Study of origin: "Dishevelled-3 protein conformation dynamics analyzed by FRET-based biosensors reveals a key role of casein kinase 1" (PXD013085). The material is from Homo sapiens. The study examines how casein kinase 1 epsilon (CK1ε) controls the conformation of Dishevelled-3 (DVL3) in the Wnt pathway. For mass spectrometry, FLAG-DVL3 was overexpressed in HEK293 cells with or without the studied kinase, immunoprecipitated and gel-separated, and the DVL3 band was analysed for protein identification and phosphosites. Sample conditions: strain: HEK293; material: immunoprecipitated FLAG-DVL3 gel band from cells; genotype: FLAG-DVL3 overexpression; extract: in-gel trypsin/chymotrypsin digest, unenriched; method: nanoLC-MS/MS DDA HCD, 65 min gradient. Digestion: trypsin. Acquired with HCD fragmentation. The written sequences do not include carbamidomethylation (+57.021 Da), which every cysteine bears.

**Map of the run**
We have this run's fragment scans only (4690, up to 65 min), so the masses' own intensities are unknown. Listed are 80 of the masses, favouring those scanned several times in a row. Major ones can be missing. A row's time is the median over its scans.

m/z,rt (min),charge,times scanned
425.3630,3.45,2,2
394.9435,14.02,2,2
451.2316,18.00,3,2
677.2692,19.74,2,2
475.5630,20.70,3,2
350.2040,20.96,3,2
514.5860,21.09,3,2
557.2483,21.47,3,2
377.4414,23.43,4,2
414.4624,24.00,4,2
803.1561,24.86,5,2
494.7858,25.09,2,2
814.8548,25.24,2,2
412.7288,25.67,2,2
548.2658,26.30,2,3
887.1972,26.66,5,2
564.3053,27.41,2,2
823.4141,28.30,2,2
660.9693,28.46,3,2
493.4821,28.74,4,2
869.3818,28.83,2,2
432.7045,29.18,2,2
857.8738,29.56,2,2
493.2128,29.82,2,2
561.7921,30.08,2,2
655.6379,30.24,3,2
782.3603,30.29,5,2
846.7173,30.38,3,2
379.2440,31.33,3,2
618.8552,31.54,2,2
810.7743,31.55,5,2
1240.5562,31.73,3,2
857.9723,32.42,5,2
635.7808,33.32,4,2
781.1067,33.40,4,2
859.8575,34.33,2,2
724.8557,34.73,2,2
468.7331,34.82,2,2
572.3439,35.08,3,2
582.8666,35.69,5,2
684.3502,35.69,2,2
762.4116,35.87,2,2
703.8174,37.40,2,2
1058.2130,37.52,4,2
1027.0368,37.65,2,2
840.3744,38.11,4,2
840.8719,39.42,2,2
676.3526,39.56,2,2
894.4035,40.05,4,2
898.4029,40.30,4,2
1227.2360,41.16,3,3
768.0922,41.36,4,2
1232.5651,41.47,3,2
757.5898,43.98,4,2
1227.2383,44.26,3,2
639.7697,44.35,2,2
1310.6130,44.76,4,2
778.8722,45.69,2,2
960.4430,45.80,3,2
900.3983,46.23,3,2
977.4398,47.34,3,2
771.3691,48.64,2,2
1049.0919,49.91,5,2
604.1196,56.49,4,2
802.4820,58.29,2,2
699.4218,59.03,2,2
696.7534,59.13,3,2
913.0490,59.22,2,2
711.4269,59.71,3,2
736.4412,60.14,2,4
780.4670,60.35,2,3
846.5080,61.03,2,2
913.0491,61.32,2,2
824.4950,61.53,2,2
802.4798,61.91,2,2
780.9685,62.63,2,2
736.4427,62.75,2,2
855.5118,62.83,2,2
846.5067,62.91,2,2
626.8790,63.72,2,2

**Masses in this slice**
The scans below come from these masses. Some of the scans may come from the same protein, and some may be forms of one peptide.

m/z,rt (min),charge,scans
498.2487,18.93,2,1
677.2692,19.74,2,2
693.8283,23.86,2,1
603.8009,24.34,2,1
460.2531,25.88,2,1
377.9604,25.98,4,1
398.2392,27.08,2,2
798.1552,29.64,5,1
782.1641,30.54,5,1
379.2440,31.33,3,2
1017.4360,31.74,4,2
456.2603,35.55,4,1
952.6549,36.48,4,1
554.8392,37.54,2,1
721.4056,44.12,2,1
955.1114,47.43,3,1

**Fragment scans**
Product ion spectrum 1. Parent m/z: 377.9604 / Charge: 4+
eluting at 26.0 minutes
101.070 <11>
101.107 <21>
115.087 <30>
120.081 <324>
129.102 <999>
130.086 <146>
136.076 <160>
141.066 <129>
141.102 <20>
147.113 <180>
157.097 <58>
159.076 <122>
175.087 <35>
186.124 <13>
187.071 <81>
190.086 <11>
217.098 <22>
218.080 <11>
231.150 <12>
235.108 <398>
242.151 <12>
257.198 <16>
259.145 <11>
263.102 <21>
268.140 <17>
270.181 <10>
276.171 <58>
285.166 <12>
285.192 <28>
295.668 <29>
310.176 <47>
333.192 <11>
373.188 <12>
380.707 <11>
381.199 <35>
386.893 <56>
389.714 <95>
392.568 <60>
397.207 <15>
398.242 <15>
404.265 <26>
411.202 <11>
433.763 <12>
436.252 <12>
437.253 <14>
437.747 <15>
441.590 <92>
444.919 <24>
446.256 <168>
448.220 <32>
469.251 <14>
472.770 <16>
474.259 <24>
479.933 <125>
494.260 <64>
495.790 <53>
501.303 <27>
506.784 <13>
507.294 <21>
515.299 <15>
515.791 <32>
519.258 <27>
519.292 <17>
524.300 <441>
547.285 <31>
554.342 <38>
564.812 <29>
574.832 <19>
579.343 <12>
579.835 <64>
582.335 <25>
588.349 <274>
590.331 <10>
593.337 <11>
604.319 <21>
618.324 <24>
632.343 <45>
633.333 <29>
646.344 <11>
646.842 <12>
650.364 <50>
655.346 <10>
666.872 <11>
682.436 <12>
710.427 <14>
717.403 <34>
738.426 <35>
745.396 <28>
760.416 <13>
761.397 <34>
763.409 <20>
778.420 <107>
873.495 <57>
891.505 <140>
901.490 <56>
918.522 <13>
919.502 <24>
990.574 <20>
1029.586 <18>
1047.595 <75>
Putative peptide: ADFKGVLQRPSYK
Conf.: 99%
From: Segment polarity protein dishevelled homolog DVL-3 (DVL3, Q92997)
Fragment matches: imm. Q at 101.07 | imm. K at 101.11 | imm. F at 120.08 | y1-H2O at 129.10 | y1-NH3 at 130.09 | imm. Y at 136.08 | y1 at 147.11 | internal GV at 157.10 | a2 at 159.08 | internal KG at 186.12 | b2 at 187.07 | internal DF-CO at 235.11 | internal LQ at 242.15 | internal DF at 263.10 | internal GVL at 270.18 | internal FK at 276.17 | internal QR at 285.17 | internal KGV at 285.19 | y2 at 310.18 | internal FKG at 333.19 | y6-H2O²⁺ at 380.71 | y6-NH3²⁺ at 381.20 | y6²⁺ at 389.71 | y10³⁺ at 392.57 | y3 at 397.21 | internal GVLQ at 398.24 | y7-H2O²⁺ at 437.25 | y7-NH3²⁺ at 437.75 | y11³⁺ at 441.59 | y7²⁺ at 446.26 | internal DFKG at 448.22 | internal QRPS at 469.25 | y12³⁺ at 479.93 | y4 at 494.26 | y8²⁺ at 495.79 | y9-H2O²⁺ at 515.30 | y9-NH3²⁺ at 515.79 | b5 at 519.26 | y9²⁺ at 524.30 | y10-H2O²⁺ at 579.34 | y10-NH3²⁺ at 579.84 | y10²⁺ at 588.35 | a6 at 590.33 | b6 at 618.32 | y5-NH3 at 633.33 | y5 at 650.36 | y6-H2O at 760.42 | y6-NH3 at 761.40 | y6 at 778.42 | y7-H2O at 873.50 | y7 at 891.51 | y8 at 990.57 | y9-H2O at 1029.59 | y9 at 1047.60

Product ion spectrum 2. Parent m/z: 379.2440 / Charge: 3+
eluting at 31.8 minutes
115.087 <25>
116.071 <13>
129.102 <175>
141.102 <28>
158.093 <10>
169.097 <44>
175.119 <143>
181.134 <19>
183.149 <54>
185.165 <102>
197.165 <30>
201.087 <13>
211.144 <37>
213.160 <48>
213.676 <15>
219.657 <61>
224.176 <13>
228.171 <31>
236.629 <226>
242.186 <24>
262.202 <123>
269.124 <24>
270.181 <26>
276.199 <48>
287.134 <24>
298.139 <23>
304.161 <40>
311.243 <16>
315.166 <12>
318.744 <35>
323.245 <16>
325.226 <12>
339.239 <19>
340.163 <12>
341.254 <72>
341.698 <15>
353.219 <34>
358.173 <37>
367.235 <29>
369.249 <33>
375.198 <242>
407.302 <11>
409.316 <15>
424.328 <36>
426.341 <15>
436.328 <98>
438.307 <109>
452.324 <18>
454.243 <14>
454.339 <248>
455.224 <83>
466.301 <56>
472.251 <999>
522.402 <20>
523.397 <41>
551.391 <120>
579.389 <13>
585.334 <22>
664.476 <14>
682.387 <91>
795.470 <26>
Putative peptide: LVKLPLPAER
Conf.: 99%
From: Segment polarity protein dishevelled homolog DVL-3 (DVL3, Q92997)
Fragment matches: internal PA-CO at 141.10 | y1-NH3 at 158.09 | internal PA at 169.10 | y1 at 175.12 | internal LP-CO at 183.15 | a2 at 185.17 | internal AE at 201.09 | internal LP at 211.14 | b2 at 213.16 | internal VK at 228.17 | y4²⁺ at 236.63 | internal KL at 242.19 | b5²⁺ at 276.20 | y2-NH3 at 287.13 | internal PAE at 298.14 | y2 at 304.16 | b3-H2O at 323.25 | internal KLP at 339.24 | b3 at 341.25 | y6²⁺ at 341.70 | y3-NH3 at 358.17 | y3 at 375.20 | a4 at 426.34 | b4-H2O at 436.33 | internal VKLP at 438.31 | internal KLPL at 452.32 | y4-H2O at 454.24 | b4 at 454.34 | y4-NH3 at 455.22 | y4 at 472.25 | a5 at 523.40 | b5 at 551.39 | y5 at 585.33 | b6 at 664.48 | y6 at 682.39 | y7 at 795.47

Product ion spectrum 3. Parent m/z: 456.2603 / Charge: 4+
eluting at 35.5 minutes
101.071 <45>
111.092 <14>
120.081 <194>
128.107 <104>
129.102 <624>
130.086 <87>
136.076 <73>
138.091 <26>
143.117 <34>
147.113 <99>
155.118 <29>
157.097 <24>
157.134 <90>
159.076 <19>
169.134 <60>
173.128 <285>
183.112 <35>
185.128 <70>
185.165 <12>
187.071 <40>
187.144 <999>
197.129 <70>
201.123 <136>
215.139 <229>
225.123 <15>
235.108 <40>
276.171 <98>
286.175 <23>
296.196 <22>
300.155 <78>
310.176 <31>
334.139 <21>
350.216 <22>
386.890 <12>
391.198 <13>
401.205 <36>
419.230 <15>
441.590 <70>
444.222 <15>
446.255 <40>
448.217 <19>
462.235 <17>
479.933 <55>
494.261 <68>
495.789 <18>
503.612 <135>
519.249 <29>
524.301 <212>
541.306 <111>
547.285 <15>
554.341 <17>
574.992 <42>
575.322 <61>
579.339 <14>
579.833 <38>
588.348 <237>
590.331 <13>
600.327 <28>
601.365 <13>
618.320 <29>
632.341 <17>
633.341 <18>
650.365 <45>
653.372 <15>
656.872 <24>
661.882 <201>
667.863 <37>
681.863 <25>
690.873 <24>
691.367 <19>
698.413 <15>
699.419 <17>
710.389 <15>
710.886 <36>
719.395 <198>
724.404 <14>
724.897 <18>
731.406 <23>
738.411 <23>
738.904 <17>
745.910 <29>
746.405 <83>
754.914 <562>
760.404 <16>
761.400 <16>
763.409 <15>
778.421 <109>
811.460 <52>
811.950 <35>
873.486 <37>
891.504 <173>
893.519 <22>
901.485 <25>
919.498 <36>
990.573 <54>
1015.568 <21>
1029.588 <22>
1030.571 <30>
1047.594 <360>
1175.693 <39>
Relative to scan 1, the neutral mass is about 313.20 Da heavier. Shared peaks include that scan's y7²⁺, y8, y8²⁺, y9, y9²⁺, y10²⁺, y11³⁺ and y12³⁺.
Putative peptide: VTLADFKGVLQRPSYK
Conf.: 99%
From: Segment polarity protein dishevelled homolog DVL-3 (DVL3, Q92997)
Fragment matches: imm. Q at 101.07 | imm. F at 120.08 | y1-H2O at 129.10 | y1-NH3 at 130.09 | imm. Y at 136.08 | y1 at 147.11 | internal GV at 157.10 | internal LA-CO at 157.13 | internal AD-CO at 159.08 | a2 at 173.13 | b2-H2O at 183.11 | internal LA at 185.13 | internal AD at 187.07 | internal TL-CO at 187.14 | internal TL-H2O at 197.13 | b2 at 201.12 | internal TL at 215.14 | internal FK at 276.17 | internal TLA at 286.18 | b3-H2O at 296.20 | internal LAD at 300.16 | y2 at 310.18 | internal ADF at 334.14 | internal DFK at 391.20 | internal TLAD at 401.21 | y11³⁺ at 441.59 | y7²⁺ at 446.26 | internal DFKG at 448.22 | internal ADFK at 462.24 | y12³⁺ at 479.93 | y4 at 494.26 | y8²⁺ at 495.79 | y13³⁺ at 503.61 | y9²⁺ at 524.30 | y14³⁺ at 541.31 | y15³⁺ at 574.99 | y15³⁺ iso1 at 575.32 | y10-H2O²⁺ at 579.34 | y10-NH3²⁺ at 579.83 | y10²⁺ at 588.35 | y5-NH3 at 633.34 | y5 at 650.37 | y11-NH3²⁺ at 653.37 | y11²⁺ at 661.88 | y12-H2O²⁺ at 710.39 | y12-NH3²⁺ at 710.89 | y12²⁺ at 719.40 | y13-H2O²⁺ at 745.91 | y13-NH3²⁺ at 746.41 | y13²⁺ at 754.91 | y6-H2O at 760.40 | y6-NH3 at 761.40 | y6 at 778.42 | y14²⁺ at 811.46 | y7-H2O at 873.49 | y7 at 891.50 | y8 at 990.57 | y9-H2O at 1029.59 | y9-NH3 at 1030.57 | y9 at 1047.59 | y10 at 1175.69

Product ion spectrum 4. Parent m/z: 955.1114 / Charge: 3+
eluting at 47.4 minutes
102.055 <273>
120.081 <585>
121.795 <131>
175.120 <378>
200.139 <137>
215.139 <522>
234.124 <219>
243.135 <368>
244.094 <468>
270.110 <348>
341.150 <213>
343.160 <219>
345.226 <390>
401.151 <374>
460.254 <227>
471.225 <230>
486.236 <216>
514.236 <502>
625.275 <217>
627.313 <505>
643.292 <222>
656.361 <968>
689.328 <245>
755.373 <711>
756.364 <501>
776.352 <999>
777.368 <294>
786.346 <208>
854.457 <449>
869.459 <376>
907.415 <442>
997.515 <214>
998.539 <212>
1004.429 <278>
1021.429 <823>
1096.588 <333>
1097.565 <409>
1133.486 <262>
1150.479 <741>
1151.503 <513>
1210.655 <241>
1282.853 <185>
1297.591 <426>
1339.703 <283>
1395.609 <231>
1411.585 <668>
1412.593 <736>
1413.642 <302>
Putative peptide: IEPGDMLLQVNEINFENMSNDDAVR
Conf.: 99%
From: Segment polarity protein dishevelled homolog DVL-3 (DVL3, Q92997)
Fragment matches: imm. E at 102.06 | imm. F at 120.08 | y1 at 175.12 | a2 at 215.14 | b2 at 243.14 | internal NE at 244.09 | internal PGD at 270.11 | internal VNE at 343.16 | y3 at 345.23 | internal PGDM at 401.15 | y4 at 460.25 | internal QVNE at 471.23 | internal PGDML at 514.24 | b6-H2O at 625.28 | b6 at 643.29 | y6 at 689.33 | b7 at 756.36 | y7 at 776.35 | b8 at 869.46 | y8 at 907.42 | b9 at 997.52 | y9-NH3 at 1004.43 | y9 at 1021.43 | b10 at 1096.59 | y10 at 1150.48 | y12 at 1411.59 | y12 iso1 at 1412.59

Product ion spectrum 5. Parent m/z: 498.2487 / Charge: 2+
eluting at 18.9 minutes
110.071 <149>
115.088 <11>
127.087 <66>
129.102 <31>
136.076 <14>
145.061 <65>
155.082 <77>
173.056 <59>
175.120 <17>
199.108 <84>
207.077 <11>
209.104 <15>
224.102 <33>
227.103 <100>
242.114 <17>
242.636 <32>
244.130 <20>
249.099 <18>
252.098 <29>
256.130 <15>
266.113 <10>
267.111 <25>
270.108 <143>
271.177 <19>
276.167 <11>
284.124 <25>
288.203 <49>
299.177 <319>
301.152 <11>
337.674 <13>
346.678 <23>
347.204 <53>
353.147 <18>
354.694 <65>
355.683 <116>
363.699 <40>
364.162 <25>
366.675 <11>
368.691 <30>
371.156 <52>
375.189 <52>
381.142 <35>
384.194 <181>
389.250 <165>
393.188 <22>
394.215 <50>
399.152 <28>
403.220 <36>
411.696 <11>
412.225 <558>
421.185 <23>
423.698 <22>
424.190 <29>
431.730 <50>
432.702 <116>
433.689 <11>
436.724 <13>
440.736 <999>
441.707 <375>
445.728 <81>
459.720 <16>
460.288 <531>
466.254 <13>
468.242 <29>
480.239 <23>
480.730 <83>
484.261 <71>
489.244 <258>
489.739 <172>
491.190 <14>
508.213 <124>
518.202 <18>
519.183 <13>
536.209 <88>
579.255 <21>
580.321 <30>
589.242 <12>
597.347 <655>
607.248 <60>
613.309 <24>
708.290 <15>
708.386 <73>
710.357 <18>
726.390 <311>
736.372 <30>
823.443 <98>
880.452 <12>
Putative peptide: DGPEHATRL
Conf.: 99%
From: Segment polarity protein dishevelled homolog DVL-3 (DVL3, Q92997)
Fragment matches: imm. H at 110.07 | internal GP-CO at 127.09 | a2 at 145.06 | internal GP at 155.08 | b2 at 173.06 | internal PE-CO at 199.11 | internal HA at 209.10 | internal PE at 227.10 | a3 at 242.11 | internal EH-H2O at 249.10 | b3-H2O at 252.10 | internal GPE-H2O at 266.11 | internal EH at 267.11 | b3 at 270.11 | y2-NH3 at 271.18 | internal GPE at 284.12 | y2 at 288.20 | y5²⁺ at 299.18 | y6-H2O²⁺ at 354.69 | y6²⁺ at 363.70 | internal PEH at 364.16 | a4 at 371.16 | b4-H2O at 381.14 | y3 at 389.25 | b4 at 399.15 | y7-H2O²⁺ at 403.22 | y7²⁺ at 412.23 | internal GPEH at 421.19 | b8-H2O²⁺ at 423.70 | b8-NH3²⁺ at 424.19 | y8-H2O²⁺ at 431.73 | b8²⁺ at 432.70 | y8²⁺ at 440.74 | y4 at 460.29 | internal HATR at 466.25 | prec-H2O²⁺ at 489.24 | prec-NH3²⁺ at 489.74 | a5 at 508.21 | b5-H2O at 518.20 | b5 at 536.21 | a6 at 579.26 | y5-NH3 at 580.32 | b6-H2O at 589.24 | y5 at 597.35 | b6 at 607.25 | b7 at 708.29 | y6 at 726.39 | y7 at 823.44

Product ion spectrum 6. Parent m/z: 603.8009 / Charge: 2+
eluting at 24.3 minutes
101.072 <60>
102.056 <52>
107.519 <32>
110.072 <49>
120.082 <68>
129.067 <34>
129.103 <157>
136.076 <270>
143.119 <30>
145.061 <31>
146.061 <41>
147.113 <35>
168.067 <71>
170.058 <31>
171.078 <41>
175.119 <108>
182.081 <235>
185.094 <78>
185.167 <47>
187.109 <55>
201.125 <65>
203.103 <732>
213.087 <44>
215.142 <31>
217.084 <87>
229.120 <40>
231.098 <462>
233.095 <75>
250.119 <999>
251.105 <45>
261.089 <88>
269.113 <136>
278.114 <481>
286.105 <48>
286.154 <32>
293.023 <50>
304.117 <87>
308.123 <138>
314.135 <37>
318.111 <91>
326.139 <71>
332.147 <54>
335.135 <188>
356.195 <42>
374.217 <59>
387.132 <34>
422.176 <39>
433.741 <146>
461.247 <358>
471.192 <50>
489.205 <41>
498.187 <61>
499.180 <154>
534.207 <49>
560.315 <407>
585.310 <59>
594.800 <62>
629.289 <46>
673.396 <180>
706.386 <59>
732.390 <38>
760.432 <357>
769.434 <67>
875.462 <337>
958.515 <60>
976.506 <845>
Putative peptide: TETDSLVSAQR
Conf.: 99%
From: Segment polarity protein dishevelled homolog DVL-3 (DVL3, Q92997)
Fragment matches: imm. Q at 101.07 | imm. E at 102.06 | y1 at 175.12 | internal VS at 187.11 | internal SL at 201.13 | a2 at 203.10 | b2-H2O at 213.09 | internal TD at 217.08 | b2 at 231.10 | internal TDS-H2O at 286.11 | y2-NH3 at 286.15 | internal TDS at 304.12 | b3-H2O at 314.14 | b3 at 332.15 | y3 at 374.22 | y4 at 461.25 | b5 at 534.21 | y5 at 560.32 | prec-H2O²⁺ at 594.80 | b6-H2O at 629.29 | y6 at 673.40 | y7 at 760.43 | y8 at 875.46 | y9 at 976.51

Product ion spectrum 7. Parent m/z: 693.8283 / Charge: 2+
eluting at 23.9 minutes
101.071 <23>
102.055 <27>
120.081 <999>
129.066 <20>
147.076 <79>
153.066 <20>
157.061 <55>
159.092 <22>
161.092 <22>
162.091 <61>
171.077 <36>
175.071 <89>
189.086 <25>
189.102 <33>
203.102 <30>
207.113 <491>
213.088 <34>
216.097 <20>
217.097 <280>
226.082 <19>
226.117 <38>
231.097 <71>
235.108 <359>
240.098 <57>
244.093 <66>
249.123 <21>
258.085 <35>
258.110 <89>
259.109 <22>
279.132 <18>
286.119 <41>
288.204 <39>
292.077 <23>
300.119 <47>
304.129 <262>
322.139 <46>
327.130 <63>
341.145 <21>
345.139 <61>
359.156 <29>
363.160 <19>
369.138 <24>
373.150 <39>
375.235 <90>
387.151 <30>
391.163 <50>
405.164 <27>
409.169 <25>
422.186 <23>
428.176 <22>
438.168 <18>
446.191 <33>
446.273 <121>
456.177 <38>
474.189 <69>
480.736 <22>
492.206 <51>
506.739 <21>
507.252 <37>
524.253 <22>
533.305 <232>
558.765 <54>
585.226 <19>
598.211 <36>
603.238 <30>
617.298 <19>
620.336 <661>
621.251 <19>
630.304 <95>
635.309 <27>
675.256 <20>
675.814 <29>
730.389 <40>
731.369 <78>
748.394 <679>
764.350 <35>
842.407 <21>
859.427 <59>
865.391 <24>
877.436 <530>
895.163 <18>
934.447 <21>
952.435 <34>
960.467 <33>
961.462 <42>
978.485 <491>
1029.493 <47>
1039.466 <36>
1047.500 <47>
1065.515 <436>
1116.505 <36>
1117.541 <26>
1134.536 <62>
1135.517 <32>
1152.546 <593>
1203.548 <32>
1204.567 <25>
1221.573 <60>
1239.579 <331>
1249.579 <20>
Putative peptide: FSSSTEQSSASRL
Conf.: 99%
From: Segment polarity protein dishevelled homolog DVL-3 (DVL3, Q92997) (or a close relative)
Fragment matches: imm. Q at 101.07 | imm. E at 102.06 | imm. F at 120.08 | internal SS-CO at 147.08 | internal SS-H2O at 157.06 | internal ST-CO at 161.09 | internal ST-H2O at 171.08 | internal SS at 175.07 | internal ST at 189.09 | internal TE-CO at 203.10 | a2 at 207.11 | internal TE-H2O at 213.09 | internal QS at 216.10 | b2-H2O at 217.10 | internal TE at 231.10 | b2 at 235.11 | internal EQ-H2O at 240.10 | internal EQ at 258.11 | y2 at 288.20 | b3-H2O at 304.13 | b3 at 322.14 | internal EQS-H2O at 327.13 | internal TEQ-H2O at 341.15 | internal EQS at 345.14 | internal TEQ at 359.16 | y3 at 375.24 | b4-H2O at 391.16 | internal SSTE at 405.16 | b4 at 409.17 | internal STEQ at 446.19 | y4 at 446.27 | y9-H2O²⁺ at 480.74 | b5-H2O at 492.21 | y10-H2O²⁺ at 524.25 | y5 at 533.31 | y6 at 620.34 | b6-H2O at 621.25 | y7-H2O at 730.39 | y7-NH3 at 731.37 | y7 at 748.39 | y8-H2O at 859.43 | y8 at 877.44 | y9-H2O at 960.47 | y9-NH3 at 961.46 | y9 at 978.49 | y10-H2O at 1047.50 | y10 at 1065.52 | y11-H2O at 1134.54 | y11-NH3 at 1135.52 | y11 at 1152.55 | y12-H2O at 1221.57 | y12 at 1239.58

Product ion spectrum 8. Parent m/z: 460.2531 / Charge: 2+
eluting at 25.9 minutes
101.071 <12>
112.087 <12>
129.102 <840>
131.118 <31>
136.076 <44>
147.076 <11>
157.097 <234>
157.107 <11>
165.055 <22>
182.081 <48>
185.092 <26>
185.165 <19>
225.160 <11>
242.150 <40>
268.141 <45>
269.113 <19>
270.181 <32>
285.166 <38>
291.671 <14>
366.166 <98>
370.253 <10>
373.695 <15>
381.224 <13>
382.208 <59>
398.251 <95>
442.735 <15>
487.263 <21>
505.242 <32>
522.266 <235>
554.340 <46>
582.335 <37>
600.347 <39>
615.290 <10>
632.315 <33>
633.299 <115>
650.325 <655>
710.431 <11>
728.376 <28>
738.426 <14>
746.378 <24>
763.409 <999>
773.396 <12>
Putative peptide: GVLQRPSY
Conf.: 99%
From: Segment polarity protein dishevelled homolog DVL-3 (DVL3, Q92997)
Fragment matches: imm. Q at 101.07 | imm. R-NH3 at 112.09 | a2 at 129.10 | imm. Y at 136.08 | b2 at 157.10 | y1 at 182.08 | internal PS at 185.09 | internal LQ at 242.15 | y2 at 269.11 | b3 at 270.18 | internal QR at 285.17 | y3 at 366.17 | y6-NH3²⁺ at 373.70 | y6²⁺ at 382.21 | internal LQR at 398.25 | y4-NH3 at 505.24 | y4 at 522.27 | b5 at 554.34 | y5-H2O at 632.32 | y5-NH3 at 633.30 | y5 at 650.33 | a7 at 710.43 | b7 at 738.43 | y6-NH3 at 746.38 | y6 at 763.41

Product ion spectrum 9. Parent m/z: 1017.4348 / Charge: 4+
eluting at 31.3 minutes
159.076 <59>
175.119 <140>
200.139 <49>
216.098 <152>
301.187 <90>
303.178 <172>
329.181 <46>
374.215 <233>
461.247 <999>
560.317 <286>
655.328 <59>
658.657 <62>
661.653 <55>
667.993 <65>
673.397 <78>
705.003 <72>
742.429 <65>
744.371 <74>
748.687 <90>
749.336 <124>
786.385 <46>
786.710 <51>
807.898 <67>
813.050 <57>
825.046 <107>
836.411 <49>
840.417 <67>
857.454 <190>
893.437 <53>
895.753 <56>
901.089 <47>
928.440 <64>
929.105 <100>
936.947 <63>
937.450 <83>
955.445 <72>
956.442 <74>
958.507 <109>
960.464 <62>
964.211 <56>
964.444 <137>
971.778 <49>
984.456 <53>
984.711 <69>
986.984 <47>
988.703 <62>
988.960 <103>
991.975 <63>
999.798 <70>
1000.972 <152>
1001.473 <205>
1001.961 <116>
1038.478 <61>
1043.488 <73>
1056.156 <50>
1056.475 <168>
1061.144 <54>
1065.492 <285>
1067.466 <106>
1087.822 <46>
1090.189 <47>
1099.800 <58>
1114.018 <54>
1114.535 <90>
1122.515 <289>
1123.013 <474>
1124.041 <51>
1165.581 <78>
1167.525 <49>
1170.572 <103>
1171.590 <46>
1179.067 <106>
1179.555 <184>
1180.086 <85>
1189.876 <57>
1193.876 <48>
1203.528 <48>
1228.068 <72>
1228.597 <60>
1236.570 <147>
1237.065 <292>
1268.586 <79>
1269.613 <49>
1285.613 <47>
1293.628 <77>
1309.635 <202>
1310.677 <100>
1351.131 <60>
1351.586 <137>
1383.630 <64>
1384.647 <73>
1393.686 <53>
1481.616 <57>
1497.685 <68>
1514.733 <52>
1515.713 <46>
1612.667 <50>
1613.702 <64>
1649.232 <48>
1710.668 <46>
Against scan 6, the neutral mass is about 2860.12 Da heavier. Shared peaks include scan 6's y1, y3, y4, y5 and y6.
Putative peptide: TGGIGDSRPPSFHPHAGGGSQENLDNDT(+79.97)ETDS(+79.97)LVSAQR
Conf.: 90%
Competing matches: TGGIGDSRPPSFHPHAGGGSQENLDNDTET(+79.97)DS(+79.97)LVSAQR, 5%
The fragments leave the site open.
From: Segment polarity protein dishevelled homolog DVL-3 (DVL3, Q92997)
Fragment matches, taking the likeliest candidate: b2 at 159.08 | y1 at 175.12 | b3 at 216.10 | a4 at 301.19 | y2 at 303.18 | b4 at 329.18 | y3 at 374.22 | y4 at 461.25 | y5 at 560.32 | b13²⁺ at 655.33 | y6 at 673.40 | y7-H3PO4 at 742.43 | b8 at 744.37 | b23³⁺ at 748.69 | b24³⁺ at 786.39 | b16²⁺ at 807.90 | b17²⁺ at 836.41 | y8-H3PO4 at 857.45 | b19²⁺ at 893.44 | b27³⁺ at 901.09 | b20-NH3²⁺ at 928.44 | b20²⁺ at 936.95 | b20²⁺ iso1 at 937.45 | y9-H3PO4 at 958.51 | b21-H2O²⁺ at 991.98 | b21²⁺ at 1000.97 | b21²⁺ iso1 at 1001.47 | y9-H2O at 1038.48 | y9 at 1056.48 | b22²⁺ at 1065.49 | b23-NH3²⁺ at 1114.02 | b23²⁺ at 1122.52 | b23²⁺ iso1 at 1123.01 | y10-H2O at 1167.53 | b24²⁺ at 1179.07 | b25-NH3²⁺ at 1228.07 | b25²⁺ at 1236.57 | b25²⁺ iso1 at 1237.07 | b13 at 1309.64 | y14-H3PO4 at 1612.67

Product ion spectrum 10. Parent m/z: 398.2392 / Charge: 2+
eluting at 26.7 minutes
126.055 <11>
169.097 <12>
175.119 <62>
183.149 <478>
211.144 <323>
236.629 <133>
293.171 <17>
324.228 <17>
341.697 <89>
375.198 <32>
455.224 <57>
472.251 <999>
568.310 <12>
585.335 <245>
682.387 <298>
Against scan 2, this peptide measures about 340.25 Da lighter. The peaks in common include that scan's y1, y3, y4, y4²⁺, y5, y6 and y6²⁺. Moved by the same mass: scan 2's b5 to 211.14 (b2 here), b6 to 324.23 (b3 here).
Putative peptide: LPLPAER
Conf.: 98%
From: Segment polarity protein dishevelled homolog DVL-3 (DVL3, Q92997)
Fragment matches: internal PA at 169.10 | y1 at 175.12 | a2 at 183.15 | b2 at 211.14 | y4²⁺ at 236.63 | y5²⁺ at 293.17 | b3 at 324.23 | y6²⁺ at 341.70 | y3 at 375.20 | y4-NH3 at 455.22 | y4 at 472.25 | y5-NH3 at 568.31 | y5 at 585.34 | y6 at 682.39

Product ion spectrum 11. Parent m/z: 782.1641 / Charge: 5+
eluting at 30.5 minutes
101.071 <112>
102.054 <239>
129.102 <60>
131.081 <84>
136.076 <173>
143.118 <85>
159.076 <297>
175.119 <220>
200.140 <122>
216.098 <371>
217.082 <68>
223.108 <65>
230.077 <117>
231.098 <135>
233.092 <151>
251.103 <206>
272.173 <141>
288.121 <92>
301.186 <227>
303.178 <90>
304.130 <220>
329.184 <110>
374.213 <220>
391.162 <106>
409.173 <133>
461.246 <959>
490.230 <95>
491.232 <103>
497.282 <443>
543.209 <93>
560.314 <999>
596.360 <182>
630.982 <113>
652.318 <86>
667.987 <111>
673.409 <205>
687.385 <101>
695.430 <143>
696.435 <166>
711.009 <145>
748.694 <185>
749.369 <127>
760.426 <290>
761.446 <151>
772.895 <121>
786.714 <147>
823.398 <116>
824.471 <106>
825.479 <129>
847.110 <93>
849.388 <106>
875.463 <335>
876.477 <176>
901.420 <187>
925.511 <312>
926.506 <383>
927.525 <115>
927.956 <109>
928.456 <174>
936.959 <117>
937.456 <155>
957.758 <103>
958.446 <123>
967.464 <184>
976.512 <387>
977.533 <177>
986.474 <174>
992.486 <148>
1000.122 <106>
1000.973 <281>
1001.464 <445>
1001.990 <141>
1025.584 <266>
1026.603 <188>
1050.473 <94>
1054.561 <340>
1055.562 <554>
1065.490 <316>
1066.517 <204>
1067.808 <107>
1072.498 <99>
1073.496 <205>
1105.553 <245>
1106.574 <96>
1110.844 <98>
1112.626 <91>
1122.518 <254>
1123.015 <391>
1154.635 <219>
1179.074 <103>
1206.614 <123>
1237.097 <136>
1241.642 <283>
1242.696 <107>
Against scan 9, this peptide measures about 159.93 Da lighter. Shared peaks include scan 9's b23²⁺, b24²⁺, y1, y2, y3, y4, y5 and y6.
Putative peptide: TGGIGDSRPPSFHPHAGGGSQENLDNDTETDSLVSAQR
Conf.: 90%
From: Segment polarity protein dishevelled homolog DVL-3 (DVL3, Q92997)
Fragment matches: imm. Q at 101.07 | imm. E at 102.05 | a2 at 131.08 | b2 at 159.08 | y1 at 175.12 | b3 at 216.10 | a4 at 301.19 | y2 at 303.18 | b4 at 329.18 | y3 at 374.21 | y4 at 461.25 | y5 at 560.31 | y12-H2O²⁺ at 652.32 | y6 at 673.41 | y7 at 760.43 | b9-H2O at 823.40 | y8 at 875.46 | y9 at 976.51 | b21²⁺ at 1000.97 | b22²⁺ at 1065.49 | y10 at 1105.55 | b23²⁺ at 1122.52 | b23²⁺ iso1 at 1123.02 | b24²⁺ at 1179.07 | y11 at 1206.61

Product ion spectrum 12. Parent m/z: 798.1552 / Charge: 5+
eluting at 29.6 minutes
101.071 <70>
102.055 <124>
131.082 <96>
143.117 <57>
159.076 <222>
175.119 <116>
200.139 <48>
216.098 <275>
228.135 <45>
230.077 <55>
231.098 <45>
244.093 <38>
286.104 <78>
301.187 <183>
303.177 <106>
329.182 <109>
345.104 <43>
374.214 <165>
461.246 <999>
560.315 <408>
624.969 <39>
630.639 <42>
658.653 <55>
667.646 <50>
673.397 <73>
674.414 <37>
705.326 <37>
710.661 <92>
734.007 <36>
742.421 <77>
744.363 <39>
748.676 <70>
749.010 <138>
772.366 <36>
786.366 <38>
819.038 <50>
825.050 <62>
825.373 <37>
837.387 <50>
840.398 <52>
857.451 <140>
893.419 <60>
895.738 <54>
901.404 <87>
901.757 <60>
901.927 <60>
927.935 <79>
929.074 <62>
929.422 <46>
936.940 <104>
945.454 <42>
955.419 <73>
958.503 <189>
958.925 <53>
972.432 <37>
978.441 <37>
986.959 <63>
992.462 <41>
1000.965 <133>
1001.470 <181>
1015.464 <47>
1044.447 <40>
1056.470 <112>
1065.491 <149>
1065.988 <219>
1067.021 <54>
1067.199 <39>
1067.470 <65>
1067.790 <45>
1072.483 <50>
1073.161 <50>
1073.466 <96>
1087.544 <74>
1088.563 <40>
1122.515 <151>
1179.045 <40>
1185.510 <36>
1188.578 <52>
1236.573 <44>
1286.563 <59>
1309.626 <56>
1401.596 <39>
Compared with scan 9, this peptide measures about 79.97 Da lighter. Shared peaks include that scan's b25²⁺, y1, y2, y3, y4, y5, y6 and y9.
Putative peptide: TGGIGDSRPPSFHPHAGGGSQENLDNDTETDS(+79.97)LVSAQR
Conf.: 99%
From: Segment polarity protein dishevelled homolog DVL-3 (DVL3, Q92997)
Fragment matches: imm. Q at 101.07 | imm. E at 102.06 | a2 at 131.08 | b2 at 159.08 | y1 at 175.12 | internal NL-CO at 200.14 | b3 at 216.10 | internal NL at 228.14 | internal DN at 230.08 | internal TE at 231.10 | internal EN at 244.09 | a4 at 301.19 | y2 at 303.18 | b4 at 329.18 | internal DND at 345.10 | y3 at 374.21 | y4 at 461.25 | y5 at 560.32 | b20³⁺ at 624.97 | b21³⁺ at 667.65 | y6 at 673.40 | b22³⁺ at 710.66 | y7-H3PO4 at 742.42 | b8 at 744.36 | b23³⁺ at 748.68 | b23³⁺ iso1 at 749.01 | b15²⁺ at 772.37 | b24³⁺ at 786.37 | y7 at 840.40 | y8-H3PO4 at 857.45 | b19²⁺ at 893.42 | b20-H2O²⁺ at 927.94 | b20²⁺ at 936.94 | y8 at 955.42 | y9-H3PO4 at 958.50 | b21-NH3²⁺ at 992.46 | b21²⁺ at 1000.97 | b21²⁺ iso1 at 1001.47 | y9 at 1056.47 | b22²⁺ at 1065.49 | b22²⁺ iso1 at 1065.99 | y10-H3PO4 at 1087.54 | b23²⁺ at 1122.52 | b24²⁺ at 1179.05 | y10 at 1185.51 | y11-H3PO4 at 1188.58 | b25²⁺ at 1236.57 | y11 at 1286.56 | b13 at 1309.63 | y12 at 1401.60

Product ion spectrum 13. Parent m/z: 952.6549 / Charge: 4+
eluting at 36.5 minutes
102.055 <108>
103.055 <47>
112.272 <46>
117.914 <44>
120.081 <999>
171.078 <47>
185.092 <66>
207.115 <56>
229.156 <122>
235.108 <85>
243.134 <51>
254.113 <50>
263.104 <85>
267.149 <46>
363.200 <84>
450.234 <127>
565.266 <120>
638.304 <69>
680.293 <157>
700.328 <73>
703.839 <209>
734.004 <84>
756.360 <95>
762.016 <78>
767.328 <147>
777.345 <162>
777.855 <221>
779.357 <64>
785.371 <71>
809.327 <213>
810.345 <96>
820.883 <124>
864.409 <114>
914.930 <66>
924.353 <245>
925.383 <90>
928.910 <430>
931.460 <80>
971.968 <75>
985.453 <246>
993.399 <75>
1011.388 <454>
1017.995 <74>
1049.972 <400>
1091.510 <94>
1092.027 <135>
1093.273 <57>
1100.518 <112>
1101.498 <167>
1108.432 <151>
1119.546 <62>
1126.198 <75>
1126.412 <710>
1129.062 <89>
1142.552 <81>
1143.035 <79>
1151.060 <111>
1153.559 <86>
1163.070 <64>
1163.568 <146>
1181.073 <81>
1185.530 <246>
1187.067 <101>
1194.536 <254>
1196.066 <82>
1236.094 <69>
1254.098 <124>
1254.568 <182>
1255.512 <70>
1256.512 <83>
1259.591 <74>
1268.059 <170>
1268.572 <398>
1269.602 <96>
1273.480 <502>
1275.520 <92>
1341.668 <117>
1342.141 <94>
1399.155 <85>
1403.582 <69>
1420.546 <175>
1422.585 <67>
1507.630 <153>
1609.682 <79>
Putative peptide: RREPGGYDSSSTLM(+15.99)SSELETTSFFDSDEDDSTSR
Conf.: 99%
From: Segment polarity protein dishevelled homolog DVL-3 (DVL3, Q92997)
Fragment matches: imm. E at 102.06 | imm. F at 120.08 | internal SF-CO at 207.12 | internal SF at 235.11 | internal EL at 243.13 | internal FD at 263.10 | y3 at 363.20 | y4 at 450.23 | y5 at 565.27 | y6 at 680.29 | b19³⁺ at 700.33 | b13²⁺ at 703.84 | b20³⁺ at 734.00 | b14²⁺ at 777.35 | y7 at 809.33 | b15²⁺ at 820.88 | y8 at 924.35 | b17²⁺ at 928.91 | b18²⁺ at 985.45 | y9 at 1011.39 | b19²⁺ at 1049.97 | b20-H2O²⁺ at 1091.51 | y10 at 1126.41 | b22-H2O²⁺ at 1185.53 | b22²⁺ at 1194.54 | b23²⁺ at 1268.06 | b23²⁺ iso1 at 1268.57 | y11 at 1273.48 | y12 at 1420.55

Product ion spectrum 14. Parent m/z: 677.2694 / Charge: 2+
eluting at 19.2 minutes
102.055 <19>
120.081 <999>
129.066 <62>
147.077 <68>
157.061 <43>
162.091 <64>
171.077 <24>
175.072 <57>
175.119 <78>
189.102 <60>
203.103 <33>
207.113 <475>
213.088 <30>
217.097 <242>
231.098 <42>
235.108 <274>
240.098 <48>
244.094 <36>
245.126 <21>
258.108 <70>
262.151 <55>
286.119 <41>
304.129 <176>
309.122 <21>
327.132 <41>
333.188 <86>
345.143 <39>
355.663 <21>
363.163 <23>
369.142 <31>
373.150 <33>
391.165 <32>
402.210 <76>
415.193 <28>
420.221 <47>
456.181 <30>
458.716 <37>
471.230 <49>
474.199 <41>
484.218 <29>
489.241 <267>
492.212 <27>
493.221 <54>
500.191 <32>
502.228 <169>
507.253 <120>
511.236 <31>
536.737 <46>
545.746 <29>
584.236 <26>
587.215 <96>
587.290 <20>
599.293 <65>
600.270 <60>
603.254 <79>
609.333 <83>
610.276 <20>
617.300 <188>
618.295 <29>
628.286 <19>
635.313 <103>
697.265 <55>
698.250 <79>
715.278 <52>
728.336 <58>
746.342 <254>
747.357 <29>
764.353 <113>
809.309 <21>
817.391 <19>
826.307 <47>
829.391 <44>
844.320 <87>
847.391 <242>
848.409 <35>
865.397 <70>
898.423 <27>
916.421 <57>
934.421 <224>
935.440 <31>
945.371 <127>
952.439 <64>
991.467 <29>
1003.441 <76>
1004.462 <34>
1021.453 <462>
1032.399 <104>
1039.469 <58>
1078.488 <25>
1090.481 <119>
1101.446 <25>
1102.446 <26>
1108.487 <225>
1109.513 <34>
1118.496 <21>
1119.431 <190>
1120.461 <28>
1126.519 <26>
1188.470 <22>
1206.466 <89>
Compared with scan 7, the neutral mass is about 33.12 Da lighter. The peaks in common include scan 7's b2. Moved by the same mass: that scan's y5 to 500.19 (y4 here), y6 to 587.22 (y5 here), y7 to 715.28 (y6 here), y8 to 844.32 (y7 here), y9 to 945.37 (y8 here).
Putative peptide: FSSSTEQSS(+79.97)ASR
Conf.: 80%
Competing matches: FSSSTEQS(+79.97)SASR, 15%
The fragments leave the site open.
From: Segment polarity protein dishevelled homolog DVL-3 (DVL3, Q92997) (or a close relative)
Fragment matches, taking the likeliest candidate: imm. E at 102.06 | imm. F at 120.08 | internal SS-CO at 147.08 | internal SS-H2O at 157.06 | internal SS at 175.07 | y1 at 175.12 | internal TE-CO at 203.10 | a2 at 207.11 | internal TE-H2O at 213.09 | b2-H2O at 217.10 | internal TE at 231.10 | b2 at 235.11 | internal EQ-H2O at 240.10 | y2-NH3 at 245.13 | internal EQ at 258.11 | y2 at 262.15 | b3-H2O at 304.13 | internal EQS-H2O at 327.13 | y3 at 333.19 | internal EQS at 345.14 | b4-H2O at 391.17 | y4-H3PO4 at 402.21 | y5-H3PO4 at 489.24 | b5-H2O at 492.21 | y4 at 500.19 | y10-H3PO4²⁺ at 511.24 | y5 at 587.22 | y6-H3PO4 at 617.30 | prec-H3PO4²⁺ at 628.29 | y6-H2O at 697.27 | y6-NH3 at 698.25 | y6 at 715.28 | y7-H3PO4 at 746.34 | y7-H2O at 826.31 | y7 at 844.32 | y8-H3PO4 at 847.39 | y9-H3PO4 at 934.42 | y8 at 945.37 | y10-H3PO4 at 1021.45 | y9 at 1032.40 | y11-H3PO4 at 1108.49 | y10 at 1119.43 | y11 at 1206.47

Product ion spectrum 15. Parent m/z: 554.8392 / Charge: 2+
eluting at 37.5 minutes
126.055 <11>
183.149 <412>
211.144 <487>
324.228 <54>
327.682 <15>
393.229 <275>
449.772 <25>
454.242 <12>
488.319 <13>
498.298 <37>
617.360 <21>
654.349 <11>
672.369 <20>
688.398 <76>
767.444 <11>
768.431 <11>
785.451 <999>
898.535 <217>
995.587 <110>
Relative to scan 10, this peptide measures about 313.20 Da heavier. The peaks in common include that scan's b2 and b3. Shifted by that mass, divided by the ion's charge: scan 10's y1 to 488.32 (y4 here), y3 to 688.40 (y6 here), y4 to 785.45 (y7 here), y4²⁺ to 393.23 (y7²⁺ here), y5 to 898.54 (y8 here).
Putative peptide: LPLPAERVTL
Conf.: 99%
From: Segment polarity protein dishevelled homolog DVL-3 (DVL3, Q92997)
Fragment matches: a2 at 183.15 | b2 at 211.14 | b3 at 324.23 | y7²⁺ at 393.23 | y8²⁺ at 449.77 | internal PAER at 454.24 | y4 at 488.32 | y9²⁺ at 498.30 | y5 at 617.36 | y6 at 688.40 | y7-H2O at 767.44 | y7-NH3 at 768.43 | y7 at 785.45 | y8 at 898.54 | y9 at 995.59

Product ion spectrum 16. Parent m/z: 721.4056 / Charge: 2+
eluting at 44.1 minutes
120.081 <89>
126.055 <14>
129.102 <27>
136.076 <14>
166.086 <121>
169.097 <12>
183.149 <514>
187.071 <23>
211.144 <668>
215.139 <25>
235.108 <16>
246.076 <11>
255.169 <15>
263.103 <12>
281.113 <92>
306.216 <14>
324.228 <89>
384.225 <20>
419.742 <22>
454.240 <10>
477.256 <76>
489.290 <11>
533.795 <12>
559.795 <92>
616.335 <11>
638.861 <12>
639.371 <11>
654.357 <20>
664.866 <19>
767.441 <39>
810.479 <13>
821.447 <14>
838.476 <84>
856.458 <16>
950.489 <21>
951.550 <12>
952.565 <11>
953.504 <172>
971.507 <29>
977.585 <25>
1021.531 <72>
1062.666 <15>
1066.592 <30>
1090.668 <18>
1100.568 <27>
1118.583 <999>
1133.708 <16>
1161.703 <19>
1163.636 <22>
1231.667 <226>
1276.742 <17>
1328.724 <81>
Relative to scan 15, the neutral mass is about 333.13 Da heavier. Recurring here: scan 15's b2 and b3. Shifted by that mass, divided by the ion's charge: that scan's y4 to 821.45 (y7 here), y5 to 950.49 (y8 here), y6 to 1021.53 (y9 here), y7 to 1118.58 (y10 here), y7²⁺ to 559.80 (y10²⁺ here).
Putative peptide: LPLPAERVTLADF
Conf.: 99%
From: Segment polarity protein dishevelled homolog DVL-3 (DVL3, Q92997)
Fragment matches: imm. F at 120.08 | y1 at 166.09 | internal PA at 169.10 | a2 at 183.15 | internal AD at 187.07 | b2 at 211.14 | internal TL at 215.14 | y2-H2O at 263.10 | y2 at 281.11 | b3-H2O at 306.22 | b3 at 324.23 | internal PAER at 454.24 | b9²⁺ at 489.29 | y10²⁺ at 559.80 | y11²⁺ at 616.34 | b12²⁺ at 638.86 | internal PAERVT at 654.36 | y12²⁺ at 664.87 | y7 at 821.45 | y8 at 950.49 | b9 at 977.59 | y9 at 1021.53 | a10 at 1062.67 | b10 at 1090.67 | y10-H2O at 1100.57 | y10 at 1118.58 | a11 at 1133.71 | b11 at 1161.70 | y11 at 1231.67 | b12 at 1276.74 | y12 at 1328.72

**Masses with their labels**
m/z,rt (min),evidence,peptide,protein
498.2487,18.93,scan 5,DGPEHATRL,DVL3
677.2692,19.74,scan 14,FSSSTEQSS(+79.97)ASR (site uncertain),DVL3 (or a close relative)
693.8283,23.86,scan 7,FSSSTEQSSASRL,DVL3 (or a close relative)
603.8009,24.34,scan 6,TETDSLVSAQR,DVL3
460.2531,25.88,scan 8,GVLQRPSY,DVL3
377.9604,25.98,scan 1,ADFKGVLQRPSYK,DVL3
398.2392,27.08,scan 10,LPLPAER,DVL3
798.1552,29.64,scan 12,TGGIGDSRPPSFHPHAGGGSQENLDNDTETDS(+79.97)LVSAQR,DVL3
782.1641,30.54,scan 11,TGGIGDSRPPSFHPHAGGGSQENLDNDTETDSLVSAQR,DVL3
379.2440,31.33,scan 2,LVKLPLPAER,DVL3
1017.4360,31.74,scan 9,TGGIGDSRPPSFHPHAGGGSQENLDNDT(+79.97)ETDS(+79.97)LVSAQR (site uncertain),DVL3
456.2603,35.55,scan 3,VTLADFKGVLQRPSYK,DVL3
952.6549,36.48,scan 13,RREPGGYDSSSTLM(+15.99)SSELETTSFFDSDEDDSTSR,DVL3
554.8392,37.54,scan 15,LPLPAERVTL,DVL3
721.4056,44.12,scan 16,LPLPAERVTLADF,DVL3
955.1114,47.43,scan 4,IEPGDMLLQVNEINFENMSNDDAVR,DVL3

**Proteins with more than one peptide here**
- Scans 1, 2, 3, 4, 5, 6, 7, 8, 9, 10, 11, 12, 13, 14, 15 and 16: 14 peptides of Segment polarity protein dishevelled homolog DVL-3 (DVL3, Q92997). These scans cover residues 18-43, 106-143, 150-158, 167-213 and 293-317 of its 716 residues. 2 of the peptides could also come from a close relative.